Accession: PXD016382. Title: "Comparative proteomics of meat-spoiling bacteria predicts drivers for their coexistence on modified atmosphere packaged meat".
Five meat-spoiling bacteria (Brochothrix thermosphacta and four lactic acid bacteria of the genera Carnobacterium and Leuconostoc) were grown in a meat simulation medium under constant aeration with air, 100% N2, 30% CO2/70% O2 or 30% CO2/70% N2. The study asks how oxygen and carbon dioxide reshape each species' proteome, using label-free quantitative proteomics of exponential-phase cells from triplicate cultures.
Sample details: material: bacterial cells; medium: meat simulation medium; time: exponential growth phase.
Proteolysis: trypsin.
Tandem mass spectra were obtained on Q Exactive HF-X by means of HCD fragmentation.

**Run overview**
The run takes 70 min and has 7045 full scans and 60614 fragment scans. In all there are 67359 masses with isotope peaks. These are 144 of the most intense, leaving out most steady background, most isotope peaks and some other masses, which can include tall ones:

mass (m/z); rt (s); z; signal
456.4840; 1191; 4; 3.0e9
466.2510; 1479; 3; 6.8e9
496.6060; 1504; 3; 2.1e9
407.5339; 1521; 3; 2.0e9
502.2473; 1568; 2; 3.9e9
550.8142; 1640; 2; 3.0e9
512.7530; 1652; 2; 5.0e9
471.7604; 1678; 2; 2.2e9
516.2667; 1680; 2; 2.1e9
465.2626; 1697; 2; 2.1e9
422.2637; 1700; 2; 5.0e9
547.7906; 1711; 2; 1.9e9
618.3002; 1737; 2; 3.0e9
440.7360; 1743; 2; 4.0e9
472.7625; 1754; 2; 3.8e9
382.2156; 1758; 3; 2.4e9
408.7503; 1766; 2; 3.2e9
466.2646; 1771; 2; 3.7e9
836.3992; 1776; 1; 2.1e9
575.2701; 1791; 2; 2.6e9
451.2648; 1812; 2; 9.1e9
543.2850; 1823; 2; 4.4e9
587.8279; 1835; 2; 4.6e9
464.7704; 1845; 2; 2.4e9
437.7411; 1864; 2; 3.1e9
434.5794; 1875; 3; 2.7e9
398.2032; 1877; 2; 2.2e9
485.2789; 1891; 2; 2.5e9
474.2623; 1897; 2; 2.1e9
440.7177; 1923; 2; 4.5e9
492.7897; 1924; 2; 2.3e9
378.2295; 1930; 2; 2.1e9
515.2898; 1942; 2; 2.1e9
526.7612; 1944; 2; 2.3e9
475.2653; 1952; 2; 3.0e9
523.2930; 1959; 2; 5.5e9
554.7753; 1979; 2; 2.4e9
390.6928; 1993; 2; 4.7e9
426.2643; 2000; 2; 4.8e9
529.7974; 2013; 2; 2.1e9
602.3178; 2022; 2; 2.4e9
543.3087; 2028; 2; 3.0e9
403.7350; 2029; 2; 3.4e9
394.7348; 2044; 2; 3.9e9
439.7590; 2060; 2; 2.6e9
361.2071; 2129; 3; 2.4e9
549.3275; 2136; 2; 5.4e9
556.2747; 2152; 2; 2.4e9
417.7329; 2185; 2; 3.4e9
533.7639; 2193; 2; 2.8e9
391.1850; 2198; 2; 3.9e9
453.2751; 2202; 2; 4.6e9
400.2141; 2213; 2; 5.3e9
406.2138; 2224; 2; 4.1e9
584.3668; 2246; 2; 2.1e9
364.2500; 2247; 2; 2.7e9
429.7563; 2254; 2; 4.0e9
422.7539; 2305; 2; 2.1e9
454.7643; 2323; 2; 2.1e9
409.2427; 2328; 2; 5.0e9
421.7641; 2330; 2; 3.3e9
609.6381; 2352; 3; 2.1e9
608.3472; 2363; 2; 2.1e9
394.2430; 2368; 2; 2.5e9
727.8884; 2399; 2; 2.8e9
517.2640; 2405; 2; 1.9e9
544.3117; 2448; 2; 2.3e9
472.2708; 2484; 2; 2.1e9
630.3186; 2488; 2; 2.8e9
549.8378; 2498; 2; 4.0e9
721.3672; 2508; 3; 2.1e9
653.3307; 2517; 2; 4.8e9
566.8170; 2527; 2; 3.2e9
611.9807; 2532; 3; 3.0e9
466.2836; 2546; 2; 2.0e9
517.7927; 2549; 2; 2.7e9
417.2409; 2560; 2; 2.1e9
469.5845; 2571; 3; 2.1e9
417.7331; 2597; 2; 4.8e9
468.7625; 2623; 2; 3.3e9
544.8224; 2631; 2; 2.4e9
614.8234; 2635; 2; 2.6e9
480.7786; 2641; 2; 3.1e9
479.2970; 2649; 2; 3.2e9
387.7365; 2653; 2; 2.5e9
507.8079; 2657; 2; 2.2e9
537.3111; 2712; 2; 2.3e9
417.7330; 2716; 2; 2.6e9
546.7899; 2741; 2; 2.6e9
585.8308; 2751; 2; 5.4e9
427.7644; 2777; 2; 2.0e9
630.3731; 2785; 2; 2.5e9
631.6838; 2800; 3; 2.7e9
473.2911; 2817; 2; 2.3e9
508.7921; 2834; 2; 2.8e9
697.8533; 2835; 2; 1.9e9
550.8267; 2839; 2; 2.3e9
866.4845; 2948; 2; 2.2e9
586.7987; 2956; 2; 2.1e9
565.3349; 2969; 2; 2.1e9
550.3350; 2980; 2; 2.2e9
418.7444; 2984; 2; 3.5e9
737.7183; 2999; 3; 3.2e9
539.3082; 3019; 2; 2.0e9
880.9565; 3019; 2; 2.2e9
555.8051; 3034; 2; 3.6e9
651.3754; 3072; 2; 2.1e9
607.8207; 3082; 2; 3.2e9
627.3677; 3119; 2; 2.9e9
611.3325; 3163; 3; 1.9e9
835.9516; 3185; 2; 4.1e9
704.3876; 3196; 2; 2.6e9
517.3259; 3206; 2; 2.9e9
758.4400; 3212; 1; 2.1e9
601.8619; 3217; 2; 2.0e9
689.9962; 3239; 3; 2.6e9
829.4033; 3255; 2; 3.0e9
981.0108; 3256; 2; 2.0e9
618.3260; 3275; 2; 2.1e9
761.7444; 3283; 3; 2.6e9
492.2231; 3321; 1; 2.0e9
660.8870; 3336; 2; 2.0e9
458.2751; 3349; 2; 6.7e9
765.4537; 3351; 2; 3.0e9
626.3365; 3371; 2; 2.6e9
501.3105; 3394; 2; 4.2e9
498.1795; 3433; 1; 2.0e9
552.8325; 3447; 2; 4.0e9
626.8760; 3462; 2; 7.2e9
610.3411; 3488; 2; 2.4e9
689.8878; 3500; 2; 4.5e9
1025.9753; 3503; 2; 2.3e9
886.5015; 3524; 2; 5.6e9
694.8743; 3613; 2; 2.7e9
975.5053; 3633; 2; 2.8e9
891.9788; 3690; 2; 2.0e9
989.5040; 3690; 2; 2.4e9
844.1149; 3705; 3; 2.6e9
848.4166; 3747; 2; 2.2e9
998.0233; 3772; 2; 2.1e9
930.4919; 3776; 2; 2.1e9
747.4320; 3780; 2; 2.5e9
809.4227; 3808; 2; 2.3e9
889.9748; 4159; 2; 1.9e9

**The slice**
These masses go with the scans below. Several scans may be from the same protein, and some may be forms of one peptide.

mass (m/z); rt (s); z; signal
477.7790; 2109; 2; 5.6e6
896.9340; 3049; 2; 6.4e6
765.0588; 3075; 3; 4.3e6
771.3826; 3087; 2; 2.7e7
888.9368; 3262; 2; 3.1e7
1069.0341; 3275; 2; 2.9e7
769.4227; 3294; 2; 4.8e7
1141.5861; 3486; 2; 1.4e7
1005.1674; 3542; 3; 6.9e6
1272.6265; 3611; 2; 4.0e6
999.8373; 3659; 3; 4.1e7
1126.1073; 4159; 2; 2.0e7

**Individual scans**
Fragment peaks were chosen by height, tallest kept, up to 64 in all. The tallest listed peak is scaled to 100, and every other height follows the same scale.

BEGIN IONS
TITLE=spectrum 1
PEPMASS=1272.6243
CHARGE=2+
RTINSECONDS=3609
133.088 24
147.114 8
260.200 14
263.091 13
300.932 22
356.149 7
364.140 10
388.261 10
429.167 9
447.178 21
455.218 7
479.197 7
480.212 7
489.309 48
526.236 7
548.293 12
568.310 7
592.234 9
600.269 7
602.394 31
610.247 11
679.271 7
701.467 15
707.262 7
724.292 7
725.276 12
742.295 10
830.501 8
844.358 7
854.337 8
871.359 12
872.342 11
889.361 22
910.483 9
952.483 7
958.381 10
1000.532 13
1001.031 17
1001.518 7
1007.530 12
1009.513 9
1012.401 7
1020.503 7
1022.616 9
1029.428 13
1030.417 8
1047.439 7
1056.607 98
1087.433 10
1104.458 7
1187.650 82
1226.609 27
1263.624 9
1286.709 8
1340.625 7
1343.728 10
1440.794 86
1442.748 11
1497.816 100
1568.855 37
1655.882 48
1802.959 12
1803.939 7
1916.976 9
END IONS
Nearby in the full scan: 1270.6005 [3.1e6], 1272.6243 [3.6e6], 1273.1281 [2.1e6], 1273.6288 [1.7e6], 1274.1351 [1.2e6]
Call: MMTTYNFSAGPGVMPEEVITQIK [0.99]
Peak labels:
- y1, 147.114
- y2, 260.200
- y3, 388.261
- y4, 489.309
- y5, 602.394
- y6, 701.467
- y7, 830.501
- y9, 1056.607
- y10, 1187.650
- y11, 1286.709
- y12, 1343.728
- y13, 1440.794
- y14, 1497.816
- y15, 1568.855
- y16, 1655.882
- y17, 1802.959
- b2, 263.091
- b3, 364.140
- b6, 742.295
- b7, 889.361
- b9, 1047.439
- b10, 1104.458
- b4-H2O, 447.178
- b5-H2O, 610.247
- b6-H2O, 724.292
- b6-NH3, 725.276
- b7-H2O, 871.359
- b7-NH3, 872.342
- b8-H2O, 958.381
- b9-H2O, 1029.428
- b9-NH3, 1030.417
- b10-NH3, 1087.433
- precursor-H2O^2, 1263.624
- internal PEE, 356.149
- internal PEEV, 455.218
- internal TTYN, 480.212
- internal TYNF, 526.236

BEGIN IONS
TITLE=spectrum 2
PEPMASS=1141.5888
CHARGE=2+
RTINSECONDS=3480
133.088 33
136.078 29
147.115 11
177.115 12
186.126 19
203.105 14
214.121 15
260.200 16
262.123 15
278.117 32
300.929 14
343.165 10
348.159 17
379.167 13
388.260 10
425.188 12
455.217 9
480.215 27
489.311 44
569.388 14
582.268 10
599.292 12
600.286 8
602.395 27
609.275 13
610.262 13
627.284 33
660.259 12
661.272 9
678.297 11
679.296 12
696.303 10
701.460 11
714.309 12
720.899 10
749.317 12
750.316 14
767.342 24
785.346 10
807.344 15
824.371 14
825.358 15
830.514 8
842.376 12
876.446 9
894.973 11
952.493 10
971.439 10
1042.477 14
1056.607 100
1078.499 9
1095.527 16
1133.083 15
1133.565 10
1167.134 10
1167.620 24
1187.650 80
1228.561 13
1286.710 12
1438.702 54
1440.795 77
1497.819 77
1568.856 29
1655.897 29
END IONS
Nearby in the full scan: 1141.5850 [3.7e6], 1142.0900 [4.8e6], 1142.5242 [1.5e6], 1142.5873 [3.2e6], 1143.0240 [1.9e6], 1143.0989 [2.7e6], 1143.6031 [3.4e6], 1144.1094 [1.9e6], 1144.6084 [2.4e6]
Relative to scan 1, this peptide measures about 262.07 Da lighter. Shared peaks include scan 1's y7, y9, y10, y11, y13, y14, y15 and y16. Shifted by that mass: that scan's b6 to 480.215 (b4 here), b7 to 627.284 (b5 here), b10 to 842.376 (b8 here).
Call: TTYNFSAGPGVMPEEVITQIK [0.99]
Peak labels:
- y1, 147.115
- y2, 260.200
- y3, 388.260
- y4, 489.311
- y5, 602.395
- y6, 701.460
- y7, 830.514
- y9, 1056.607
- y10, 1187.650
- y11, 1286.710
- y13, 1440.795
- y13^2, 720.899
- y14, 1497.819
- y15, 1568.856
- y16, 1655.897
- b2, 203.105
- b4, 480.215
- b5, 627.284
- b8, 842.376
- b11, 1095.527
- b3-H2O, 348.159
- b5-H2O, 609.275
- b5-NH3, 610.262
- b6-H2O, 696.303
- b7-H2O, 767.342
- b8-H2O, 824.371
- b8-NH3, 825.358
- b11-NH3, 1078.499
- a5, 599.292
- precursor-NH3^2, 1133.083
- internal NF, 262.123
- internal YN, 278.117
- internal TYN, 379.167
- internal YNF, 425.188
- internal PEEV, 455.217
- immonium Y, 136.078

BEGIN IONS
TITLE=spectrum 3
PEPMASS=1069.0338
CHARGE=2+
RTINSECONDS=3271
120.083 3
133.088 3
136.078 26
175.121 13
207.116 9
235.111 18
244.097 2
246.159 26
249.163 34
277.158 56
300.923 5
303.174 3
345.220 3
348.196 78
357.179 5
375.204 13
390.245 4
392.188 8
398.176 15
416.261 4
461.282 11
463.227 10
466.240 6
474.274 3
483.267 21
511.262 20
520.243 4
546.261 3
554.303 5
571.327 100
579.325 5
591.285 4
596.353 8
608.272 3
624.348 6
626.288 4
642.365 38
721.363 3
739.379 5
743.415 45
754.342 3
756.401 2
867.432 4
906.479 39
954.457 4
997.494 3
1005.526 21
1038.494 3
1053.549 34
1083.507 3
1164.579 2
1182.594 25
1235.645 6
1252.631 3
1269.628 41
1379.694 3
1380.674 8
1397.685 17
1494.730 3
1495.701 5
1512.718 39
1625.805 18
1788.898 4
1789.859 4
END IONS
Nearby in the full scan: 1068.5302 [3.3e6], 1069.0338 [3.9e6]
Call: LYAYLDQSEFYTAPVEAR isolated at M+1 [0.99]
Peak labels:
- y1, 175.121
- y2, 246.159
- y3, 375.204
- y4, 474.274
- y5, 571.327
- y6, 642.365
- y7, 743.415
- y8, 906.479
- y9, 1053.549
- y10, 1182.594
- y11, 1269.628
- y12, 1397.685
- y13, 1512.718
- y14, 1625.805
- b2, 277.158
- b3, 348.196
- b4, 511.262
- b5, 624.348
- b6, 739.379
- b7, 867.432
- b9, 1083.507
- y5-NH3, 554.303
- y10-H2O, 1164.579
- y13-NH3, 1495.701
- b6-H2O, 721.363
- a2, 249.163
- a4, 483.267
- a5, 596.353
- internal YA-CO, 207.116
- internal YA, 235.111
- internal DQ, 244.097
- internal LDQ, 357.179
- internal YLD, 392.188
- internal YAY, 398.176
- internal AYLD, 463.227
- internal YLDQ, 520.243
- immonium F, 120.083
- immonium Y, 136.078

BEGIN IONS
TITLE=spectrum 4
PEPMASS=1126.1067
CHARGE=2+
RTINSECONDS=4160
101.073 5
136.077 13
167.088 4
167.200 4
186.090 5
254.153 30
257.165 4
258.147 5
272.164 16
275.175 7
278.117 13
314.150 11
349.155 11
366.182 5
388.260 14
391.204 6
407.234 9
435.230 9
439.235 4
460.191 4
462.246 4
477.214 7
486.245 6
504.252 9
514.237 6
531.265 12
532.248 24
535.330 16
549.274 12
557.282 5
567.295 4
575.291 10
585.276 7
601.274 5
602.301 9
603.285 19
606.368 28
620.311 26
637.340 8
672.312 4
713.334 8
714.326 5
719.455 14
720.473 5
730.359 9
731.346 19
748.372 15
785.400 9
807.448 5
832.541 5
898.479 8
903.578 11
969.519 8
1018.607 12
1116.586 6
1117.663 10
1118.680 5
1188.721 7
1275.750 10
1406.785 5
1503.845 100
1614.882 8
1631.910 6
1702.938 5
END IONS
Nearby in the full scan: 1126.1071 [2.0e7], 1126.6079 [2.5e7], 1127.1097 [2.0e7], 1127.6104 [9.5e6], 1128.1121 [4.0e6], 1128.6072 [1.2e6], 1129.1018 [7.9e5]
Call: ASLYNAQPMSAVDALIAFLQK [0.99]
Peak labels:
- y2, 275.175
- y3, 388.260
- y4, 535.330
- y5, 606.368
- y6, 719.455
- y7, 832.541
- y8, 903.578
- y9, 1018.607
- y11, 1188.721
- y12, 1275.750
- y13, 1406.785
- y14, 1503.845
- y15, 1631.910
- y16, 1702.938
- b3, 272.164
- b4, 435.230
- b5, 549.274
- b6, 620.311
- b7, 748.372
- y2-H2O, 257.165
- y2-NH3, 258.147
- y15-NH3, 1614.882
- y15-H2O^2, 807.448
- b3-H2O, 254.153
- b5-H2O, 531.265
- b5-NH3, 532.248
- b6-H2O, 602.301
- b6-NH3, 603.285
- b7-H2O, 730.359
- b7-NH3, 731.346
- a4, 407.234
- internal NA, 186.090
- internal YN, 278.117
- internal NAQ, 314.150
- internal YNA, 349.155
- internal LYN, 391.204
- internal YNAQ, 477.214
- internal PMSAV, 486.245
- internal PMSAVD, 601.274
- immonium Q, 101.073
- immonium Y, 136.077

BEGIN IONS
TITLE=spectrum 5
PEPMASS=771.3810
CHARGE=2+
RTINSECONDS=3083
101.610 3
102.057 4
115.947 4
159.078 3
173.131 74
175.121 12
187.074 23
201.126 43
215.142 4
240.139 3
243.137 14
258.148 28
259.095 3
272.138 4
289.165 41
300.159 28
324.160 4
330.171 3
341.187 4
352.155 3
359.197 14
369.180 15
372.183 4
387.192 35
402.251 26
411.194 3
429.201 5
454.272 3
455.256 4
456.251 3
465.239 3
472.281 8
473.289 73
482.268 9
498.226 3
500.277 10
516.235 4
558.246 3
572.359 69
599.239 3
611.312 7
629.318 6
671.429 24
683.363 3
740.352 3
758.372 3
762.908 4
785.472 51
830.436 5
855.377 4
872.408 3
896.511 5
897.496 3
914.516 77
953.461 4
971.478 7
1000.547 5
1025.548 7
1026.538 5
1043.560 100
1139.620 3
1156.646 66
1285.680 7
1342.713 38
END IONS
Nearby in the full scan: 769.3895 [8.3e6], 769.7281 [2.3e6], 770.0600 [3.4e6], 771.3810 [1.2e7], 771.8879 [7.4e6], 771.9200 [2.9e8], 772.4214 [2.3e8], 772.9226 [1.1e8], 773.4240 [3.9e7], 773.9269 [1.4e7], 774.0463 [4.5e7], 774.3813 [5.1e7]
Call: (-17.03)-QATEEGLFNLSGHR [0.90]
Peak labels:
- y1, 175.121
- y6, 683.363
- y7, 830.436
- y9, 1000.547
- b6, 599.239
- immonium E, 102.057
Looks chimeric with: SLGELEENVVAINR/2 at m/z 771.92, with b2 201.126, b3 258.148, y2 289.165, b4 387.192, y3 402.251, y4 473.289, b5 500.277, y5 572.359, b6 629.318, y6 671.429, b7 758.372, y7 785.472, b8 872.408, y8 914.516, b9 971.478, y9 1043.560, y10 1156.646, y12 1342.713

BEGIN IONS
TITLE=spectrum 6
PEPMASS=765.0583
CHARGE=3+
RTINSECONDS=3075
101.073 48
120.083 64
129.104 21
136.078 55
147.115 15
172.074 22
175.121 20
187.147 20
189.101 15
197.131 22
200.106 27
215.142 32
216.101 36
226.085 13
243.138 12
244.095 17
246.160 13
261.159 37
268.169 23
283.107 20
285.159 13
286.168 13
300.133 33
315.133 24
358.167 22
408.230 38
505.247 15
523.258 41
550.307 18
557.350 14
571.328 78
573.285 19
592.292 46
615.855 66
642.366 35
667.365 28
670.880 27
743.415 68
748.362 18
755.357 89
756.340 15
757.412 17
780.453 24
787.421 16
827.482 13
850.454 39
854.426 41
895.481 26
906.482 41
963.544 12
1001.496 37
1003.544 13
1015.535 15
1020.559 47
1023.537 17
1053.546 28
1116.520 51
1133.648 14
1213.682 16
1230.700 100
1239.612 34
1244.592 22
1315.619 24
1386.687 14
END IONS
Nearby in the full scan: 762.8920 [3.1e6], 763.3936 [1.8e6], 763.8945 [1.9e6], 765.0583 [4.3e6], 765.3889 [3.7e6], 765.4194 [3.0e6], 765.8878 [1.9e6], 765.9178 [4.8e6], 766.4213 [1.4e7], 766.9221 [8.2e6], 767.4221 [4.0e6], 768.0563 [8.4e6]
Call: RLYAYLDQSEFYTAPVEAR isolated at M+1 [0.99]
Peak labels:
- y1, 175.121
- y2, 246.160
- y5, 571.328
- y5^2, 286.168
- y6, 642.366
- y7, 743.415
- y8, 906.482
- y9, 1053.546
- b5, 667.365
- b6, 780.453
- b7, 895.481
- b8, 1023.537
- b10, 1239.612
- b11, 1386.687
- internal APV, 268.169
- immonium Q, 101.073
- immonium F, 120.083
- immonium Y, 136.078

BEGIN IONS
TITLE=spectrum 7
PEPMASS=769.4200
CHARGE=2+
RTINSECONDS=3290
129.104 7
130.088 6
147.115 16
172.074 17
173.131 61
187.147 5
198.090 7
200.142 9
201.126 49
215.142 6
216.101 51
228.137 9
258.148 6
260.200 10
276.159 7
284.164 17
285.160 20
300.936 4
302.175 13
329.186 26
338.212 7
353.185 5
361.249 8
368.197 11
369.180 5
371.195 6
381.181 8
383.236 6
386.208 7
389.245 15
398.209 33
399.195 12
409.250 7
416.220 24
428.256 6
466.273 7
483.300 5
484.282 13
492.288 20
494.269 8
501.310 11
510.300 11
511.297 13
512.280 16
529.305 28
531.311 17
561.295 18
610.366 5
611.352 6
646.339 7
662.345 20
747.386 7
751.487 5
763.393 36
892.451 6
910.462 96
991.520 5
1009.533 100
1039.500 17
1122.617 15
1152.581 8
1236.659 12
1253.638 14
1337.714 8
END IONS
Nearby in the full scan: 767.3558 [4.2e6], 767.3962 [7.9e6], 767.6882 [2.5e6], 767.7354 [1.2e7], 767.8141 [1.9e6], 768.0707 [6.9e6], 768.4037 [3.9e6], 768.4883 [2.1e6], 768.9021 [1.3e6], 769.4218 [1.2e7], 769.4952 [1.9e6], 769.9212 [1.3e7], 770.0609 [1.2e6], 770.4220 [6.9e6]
Call: SLTNIVFTTGDLEK [0.99]
Peak labels:
- y1, 147.115
- y2, 276.159
- y3, 389.245
- y5, 561.295
- y6, 662.345
- y7, 763.393
- y8, 910.462
- y9, 1009.533
- y10, 1122.617
- y11, 1236.659
- y12, 1337.714
- b2, 201.126
- b3, 302.175
- b4, 416.220
- b5, 529.305
- y1-H2O, 129.104
- y1-NH3, 130.088
- y2-H2O, 258.148
- y8-H2O, 892.451
- y9-H2O, 991.520
- b3-H2O, 284.164
- b4-H2O, 398.209
- b4-NH3, 399.195
- b5-H2O, 511.297
- b5-NH3, 512.280
- b6-H2O, 610.366
- b6-NH3, 611.352
- a2, 173.131
- a5, 501.310
- internal LT-CO, 187.147
- internal TN-H2O, 198.090
- internal NI-CO, 200.142
- internal LT, 215.142
- internal TN, 216.101
- internal NI, 228.137
- internal LTN, 329.186
- internal TNIV, 428.256

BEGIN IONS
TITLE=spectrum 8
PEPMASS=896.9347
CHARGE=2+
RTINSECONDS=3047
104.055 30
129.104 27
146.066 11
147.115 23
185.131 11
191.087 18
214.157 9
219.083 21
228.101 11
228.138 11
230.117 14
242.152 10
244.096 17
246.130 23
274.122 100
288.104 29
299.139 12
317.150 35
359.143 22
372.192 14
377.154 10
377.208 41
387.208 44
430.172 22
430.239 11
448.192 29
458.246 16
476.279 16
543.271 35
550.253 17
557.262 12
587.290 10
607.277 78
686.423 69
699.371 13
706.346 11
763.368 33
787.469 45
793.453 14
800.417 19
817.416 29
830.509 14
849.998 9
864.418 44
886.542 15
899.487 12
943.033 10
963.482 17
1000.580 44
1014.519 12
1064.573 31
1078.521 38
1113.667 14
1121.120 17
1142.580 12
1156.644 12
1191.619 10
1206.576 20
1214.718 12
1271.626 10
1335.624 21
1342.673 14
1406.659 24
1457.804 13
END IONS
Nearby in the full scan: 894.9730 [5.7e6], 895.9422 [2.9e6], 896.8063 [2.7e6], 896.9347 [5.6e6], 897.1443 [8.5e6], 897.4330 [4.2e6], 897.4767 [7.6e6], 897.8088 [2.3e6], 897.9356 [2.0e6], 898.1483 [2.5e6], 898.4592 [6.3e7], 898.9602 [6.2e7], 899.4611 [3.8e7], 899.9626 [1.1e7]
Call: SWLAEQDVTGVGPM(+15.99)MR [0.50] / SWLAEQDVTGVGPMM(+15.99)R [0.50]
Positional isomers that this scan does not fully resolve.
Peak labels (best match):
- y4, 550.253
- y5, 607.277
- y6, 706.346
- y7, 763.368
- y8, 864.418
- y9, 963.482
- y10, 1078.521
- y11, 1206.576
- y12, 1335.624
- y13, 1406.659
- b2, 274.122
- b3, 387.208
- b4, 458.246
- b5, 587.290
- y7-CH4SO, 699.371
- y8-CH4SO, 800.417
- y9-CH4SO, 899.487
- y10-CH4SO, 1014.519
- y11-CH4SO, 1142.580
- y12-CH4SO, 1271.626
- a2, 246.130
- immonium M, 104.055
Looks chimeric with: MSSAAINEADLKDQTINVTPLVTEK/3 at m/z 896.81, with y1 147.115, b2 219.083, b4 377.154, y3 377.208, b5 448.192, y4 476.279, y7 787.469, y9 1000.580, y10 1113.667, y11 1214.718, y13 1457.804

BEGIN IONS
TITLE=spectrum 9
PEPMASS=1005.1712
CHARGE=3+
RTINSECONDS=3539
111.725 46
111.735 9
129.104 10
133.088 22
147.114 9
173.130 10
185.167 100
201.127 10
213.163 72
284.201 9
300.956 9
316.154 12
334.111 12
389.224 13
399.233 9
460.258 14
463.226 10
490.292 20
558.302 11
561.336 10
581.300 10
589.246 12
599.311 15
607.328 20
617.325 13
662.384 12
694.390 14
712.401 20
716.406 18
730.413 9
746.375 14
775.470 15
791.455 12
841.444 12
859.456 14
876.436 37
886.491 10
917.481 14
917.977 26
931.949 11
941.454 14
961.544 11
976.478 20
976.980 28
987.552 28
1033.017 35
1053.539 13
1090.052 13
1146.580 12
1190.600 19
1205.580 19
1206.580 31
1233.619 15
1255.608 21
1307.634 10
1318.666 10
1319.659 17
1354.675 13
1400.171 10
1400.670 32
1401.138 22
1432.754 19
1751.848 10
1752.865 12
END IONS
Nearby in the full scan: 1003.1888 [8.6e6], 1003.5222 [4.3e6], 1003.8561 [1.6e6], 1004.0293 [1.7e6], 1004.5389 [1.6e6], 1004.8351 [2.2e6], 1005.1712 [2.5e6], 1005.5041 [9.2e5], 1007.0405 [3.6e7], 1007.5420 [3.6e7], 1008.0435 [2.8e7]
Call: LVADM(+15.99)SSNILAEPYHVSDFDAIFAGGQK isolated at M+2 [0.99]
Peak labels:
- y1, 147.114
- y4, 389.224
- y5, 460.258
- y6, 607.328
- y8, 791.455
- y10, 1053.539
- y12, 1255.608
- y13, 1354.675
- y14^2, 746.375
- y16, 1751.848
- y16^2, 876.436
- y18^2, 976.478
- y19^2, 1033.017
- y21^2, 1146.580
- y23^2, 1233.619
- y26^2, 1400.171
- b2, 213.163
- b3, 284.201
- b4, 399.233
- y1-H2O, 129.104
- y17-H2O^2, 931.949
- a2, 185.167
- internal ADM(+15.99), 334.111
- y18^2 M+1, 976.980
- y26^2 M+1, 1400.670
- y16 M+1, 1752.865

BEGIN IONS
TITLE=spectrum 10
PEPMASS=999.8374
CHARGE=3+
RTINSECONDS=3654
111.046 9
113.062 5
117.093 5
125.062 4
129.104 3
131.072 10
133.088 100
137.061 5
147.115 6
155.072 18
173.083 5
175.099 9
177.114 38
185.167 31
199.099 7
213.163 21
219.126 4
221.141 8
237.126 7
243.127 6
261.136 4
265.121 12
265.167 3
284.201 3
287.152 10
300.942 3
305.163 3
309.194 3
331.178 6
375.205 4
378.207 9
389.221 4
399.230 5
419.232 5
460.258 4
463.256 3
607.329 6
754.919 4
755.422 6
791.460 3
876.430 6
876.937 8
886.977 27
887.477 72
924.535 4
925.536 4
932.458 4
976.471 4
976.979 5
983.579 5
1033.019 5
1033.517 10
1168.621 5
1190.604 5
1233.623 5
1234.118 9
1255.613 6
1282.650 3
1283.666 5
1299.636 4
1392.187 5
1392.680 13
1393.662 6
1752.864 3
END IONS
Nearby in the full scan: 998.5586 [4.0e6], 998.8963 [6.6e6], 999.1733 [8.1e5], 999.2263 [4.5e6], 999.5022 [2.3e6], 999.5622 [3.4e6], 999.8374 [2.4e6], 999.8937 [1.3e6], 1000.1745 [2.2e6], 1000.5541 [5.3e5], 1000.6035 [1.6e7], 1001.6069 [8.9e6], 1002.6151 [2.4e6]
Call: LVADMSSN(+0.98)ILAEPYHVSDFDAIFAGGQK isolated at M+1 [0.80] / LVADMSSNILAEPYHVSDFDAIFAGGQK isolated at M+2 [0.10]
Either deamidation, or the instrument picked a heavier isotope.
Peak labels (best match):
- y1, 147.115
- y4, 389.221
- y5, 460.258
- y6, 607.329
- y8, 791.460
- y12, 1255.613
- y16^2, 876.430
- y18^2, 976.471
- y19^2, 1033.019
- y22^2, 1190.604
- y23^2, 1234.118
- y24^2, 1299.636
- b2, 213.163
- b3, 284.201
- b4, 399.230
- b9, 932.458
- y1-H2O, 129.104
- a2, 185.167
- y16^2 M+1, 876.937
- y18^2 M+1, 976.979
- y19^2 M+1, 1033.517

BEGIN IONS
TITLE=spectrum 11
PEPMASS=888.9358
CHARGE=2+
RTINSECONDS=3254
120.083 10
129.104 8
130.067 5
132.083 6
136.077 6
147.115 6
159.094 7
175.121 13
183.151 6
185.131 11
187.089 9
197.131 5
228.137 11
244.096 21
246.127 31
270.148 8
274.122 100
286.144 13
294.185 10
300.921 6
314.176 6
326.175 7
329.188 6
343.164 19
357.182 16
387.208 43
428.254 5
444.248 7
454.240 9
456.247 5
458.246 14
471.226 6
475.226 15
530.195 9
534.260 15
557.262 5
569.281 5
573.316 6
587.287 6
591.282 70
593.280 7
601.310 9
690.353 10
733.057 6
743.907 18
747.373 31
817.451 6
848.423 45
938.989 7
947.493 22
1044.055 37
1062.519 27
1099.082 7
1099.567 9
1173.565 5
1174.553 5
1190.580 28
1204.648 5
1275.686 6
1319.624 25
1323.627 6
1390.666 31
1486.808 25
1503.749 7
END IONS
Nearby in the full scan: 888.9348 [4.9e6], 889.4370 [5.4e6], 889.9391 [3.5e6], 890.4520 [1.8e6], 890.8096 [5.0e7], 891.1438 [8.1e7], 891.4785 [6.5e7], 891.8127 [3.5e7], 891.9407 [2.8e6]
Call: SWLAEQDVTGVGPMMR [0.99]
Peak labels:
- y1, 175.121
- y4, 534.260
- y5, 591.282
- y6, 690.353
- y7, 747.373
- y8, 848.423
- y9, 947.493
- y10, 1062.519
- y11, 1190.580
- y12, 1319.624
- y13, 1390.666
- y14, 1503.749
- b2, 274.122
- b3, 387.208
- b4, 458.246
- b5, 587.287
- b5-H2O, 569.281
- b13-NH3, 1323.627
- a2, 246.127
- internal LA, 185.131
- internal QD, 244.096
- internal LAE, 314.176
- internal QDV, 343.164
- immonium W, 159.094

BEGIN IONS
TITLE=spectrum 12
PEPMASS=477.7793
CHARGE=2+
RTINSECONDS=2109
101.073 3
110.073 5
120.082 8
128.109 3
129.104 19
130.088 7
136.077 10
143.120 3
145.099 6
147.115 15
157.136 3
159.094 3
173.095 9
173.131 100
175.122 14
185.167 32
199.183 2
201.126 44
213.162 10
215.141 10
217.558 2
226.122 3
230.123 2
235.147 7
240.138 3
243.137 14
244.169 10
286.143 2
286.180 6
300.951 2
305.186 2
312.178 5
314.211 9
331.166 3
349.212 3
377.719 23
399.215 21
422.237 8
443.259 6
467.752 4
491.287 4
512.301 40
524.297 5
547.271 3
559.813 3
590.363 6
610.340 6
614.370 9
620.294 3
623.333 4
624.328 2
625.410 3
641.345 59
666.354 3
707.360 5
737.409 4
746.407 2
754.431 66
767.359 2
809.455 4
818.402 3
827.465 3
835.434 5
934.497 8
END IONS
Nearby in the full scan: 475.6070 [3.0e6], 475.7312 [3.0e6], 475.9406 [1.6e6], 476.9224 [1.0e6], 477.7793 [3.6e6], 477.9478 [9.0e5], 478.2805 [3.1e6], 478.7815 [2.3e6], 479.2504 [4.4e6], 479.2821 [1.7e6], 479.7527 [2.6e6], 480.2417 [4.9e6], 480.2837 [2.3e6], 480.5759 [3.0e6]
Call: SIIEISHR [0.99]
Peak labels:
- y1, 175.122
- y3, 399.215
- y4, 512.301
- y5, 641.345
- y6, 754.431
- y6^2, 377.719
- b2, 201.126
- b3, 314.211
- b4, 443.259
- y5-H2O, 623.333
- y6-NH3, 737.409
- a2, 173.131
- internal IE-CO, 215.141
- internal IE, 243.137
- immonium H, 110.073

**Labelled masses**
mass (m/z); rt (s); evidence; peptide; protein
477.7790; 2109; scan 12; SIIEISHR; serC
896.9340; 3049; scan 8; SWLAEQDVTGVGPM(+15.99)MR (site uncertain); serC
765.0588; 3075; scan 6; RLYAYLDQSEFYTAPVEAR isolated at M+1; serC
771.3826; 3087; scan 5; (-17.03)-QATEEGLFNLSGHR; serC
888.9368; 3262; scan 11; SWLAEQDVTGVGPMMR; serC
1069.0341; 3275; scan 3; LYAYLDQSEFYTAPVEAR isolated at M+1; serC
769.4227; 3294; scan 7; SLTNIVFTTGDLEK; serC
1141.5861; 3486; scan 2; TTYNFSAGPGVMPEEVITQIK; serC
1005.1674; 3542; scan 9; LVADM(+15.99)SSNILAEPYHVSDFDAIFAGGQK isolated at M+2; serC
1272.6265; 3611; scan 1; MMTTYNFSAGPGVMPEEVITQIK; serC
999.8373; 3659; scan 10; LVADMSSN(+0.98)ILAEPYHVSDFDAIFAGGQK isolated at M+1 (uncertain); serC
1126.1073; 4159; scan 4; ASLYNAQPMSAVDALIAFLQK; serC

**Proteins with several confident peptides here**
- Scans 1, 2, 3, 4, 5, 6, 7, 8, 9, 10, 11 and 12: 10 peptides of Phosphoserine aminotransferase (serC, A0ABM9V0C1). These scans cover residues 10-32, 44-51, 180-207, 222-237, 285-303, 306-319, 326-339 and 346-366 of its 371 residues.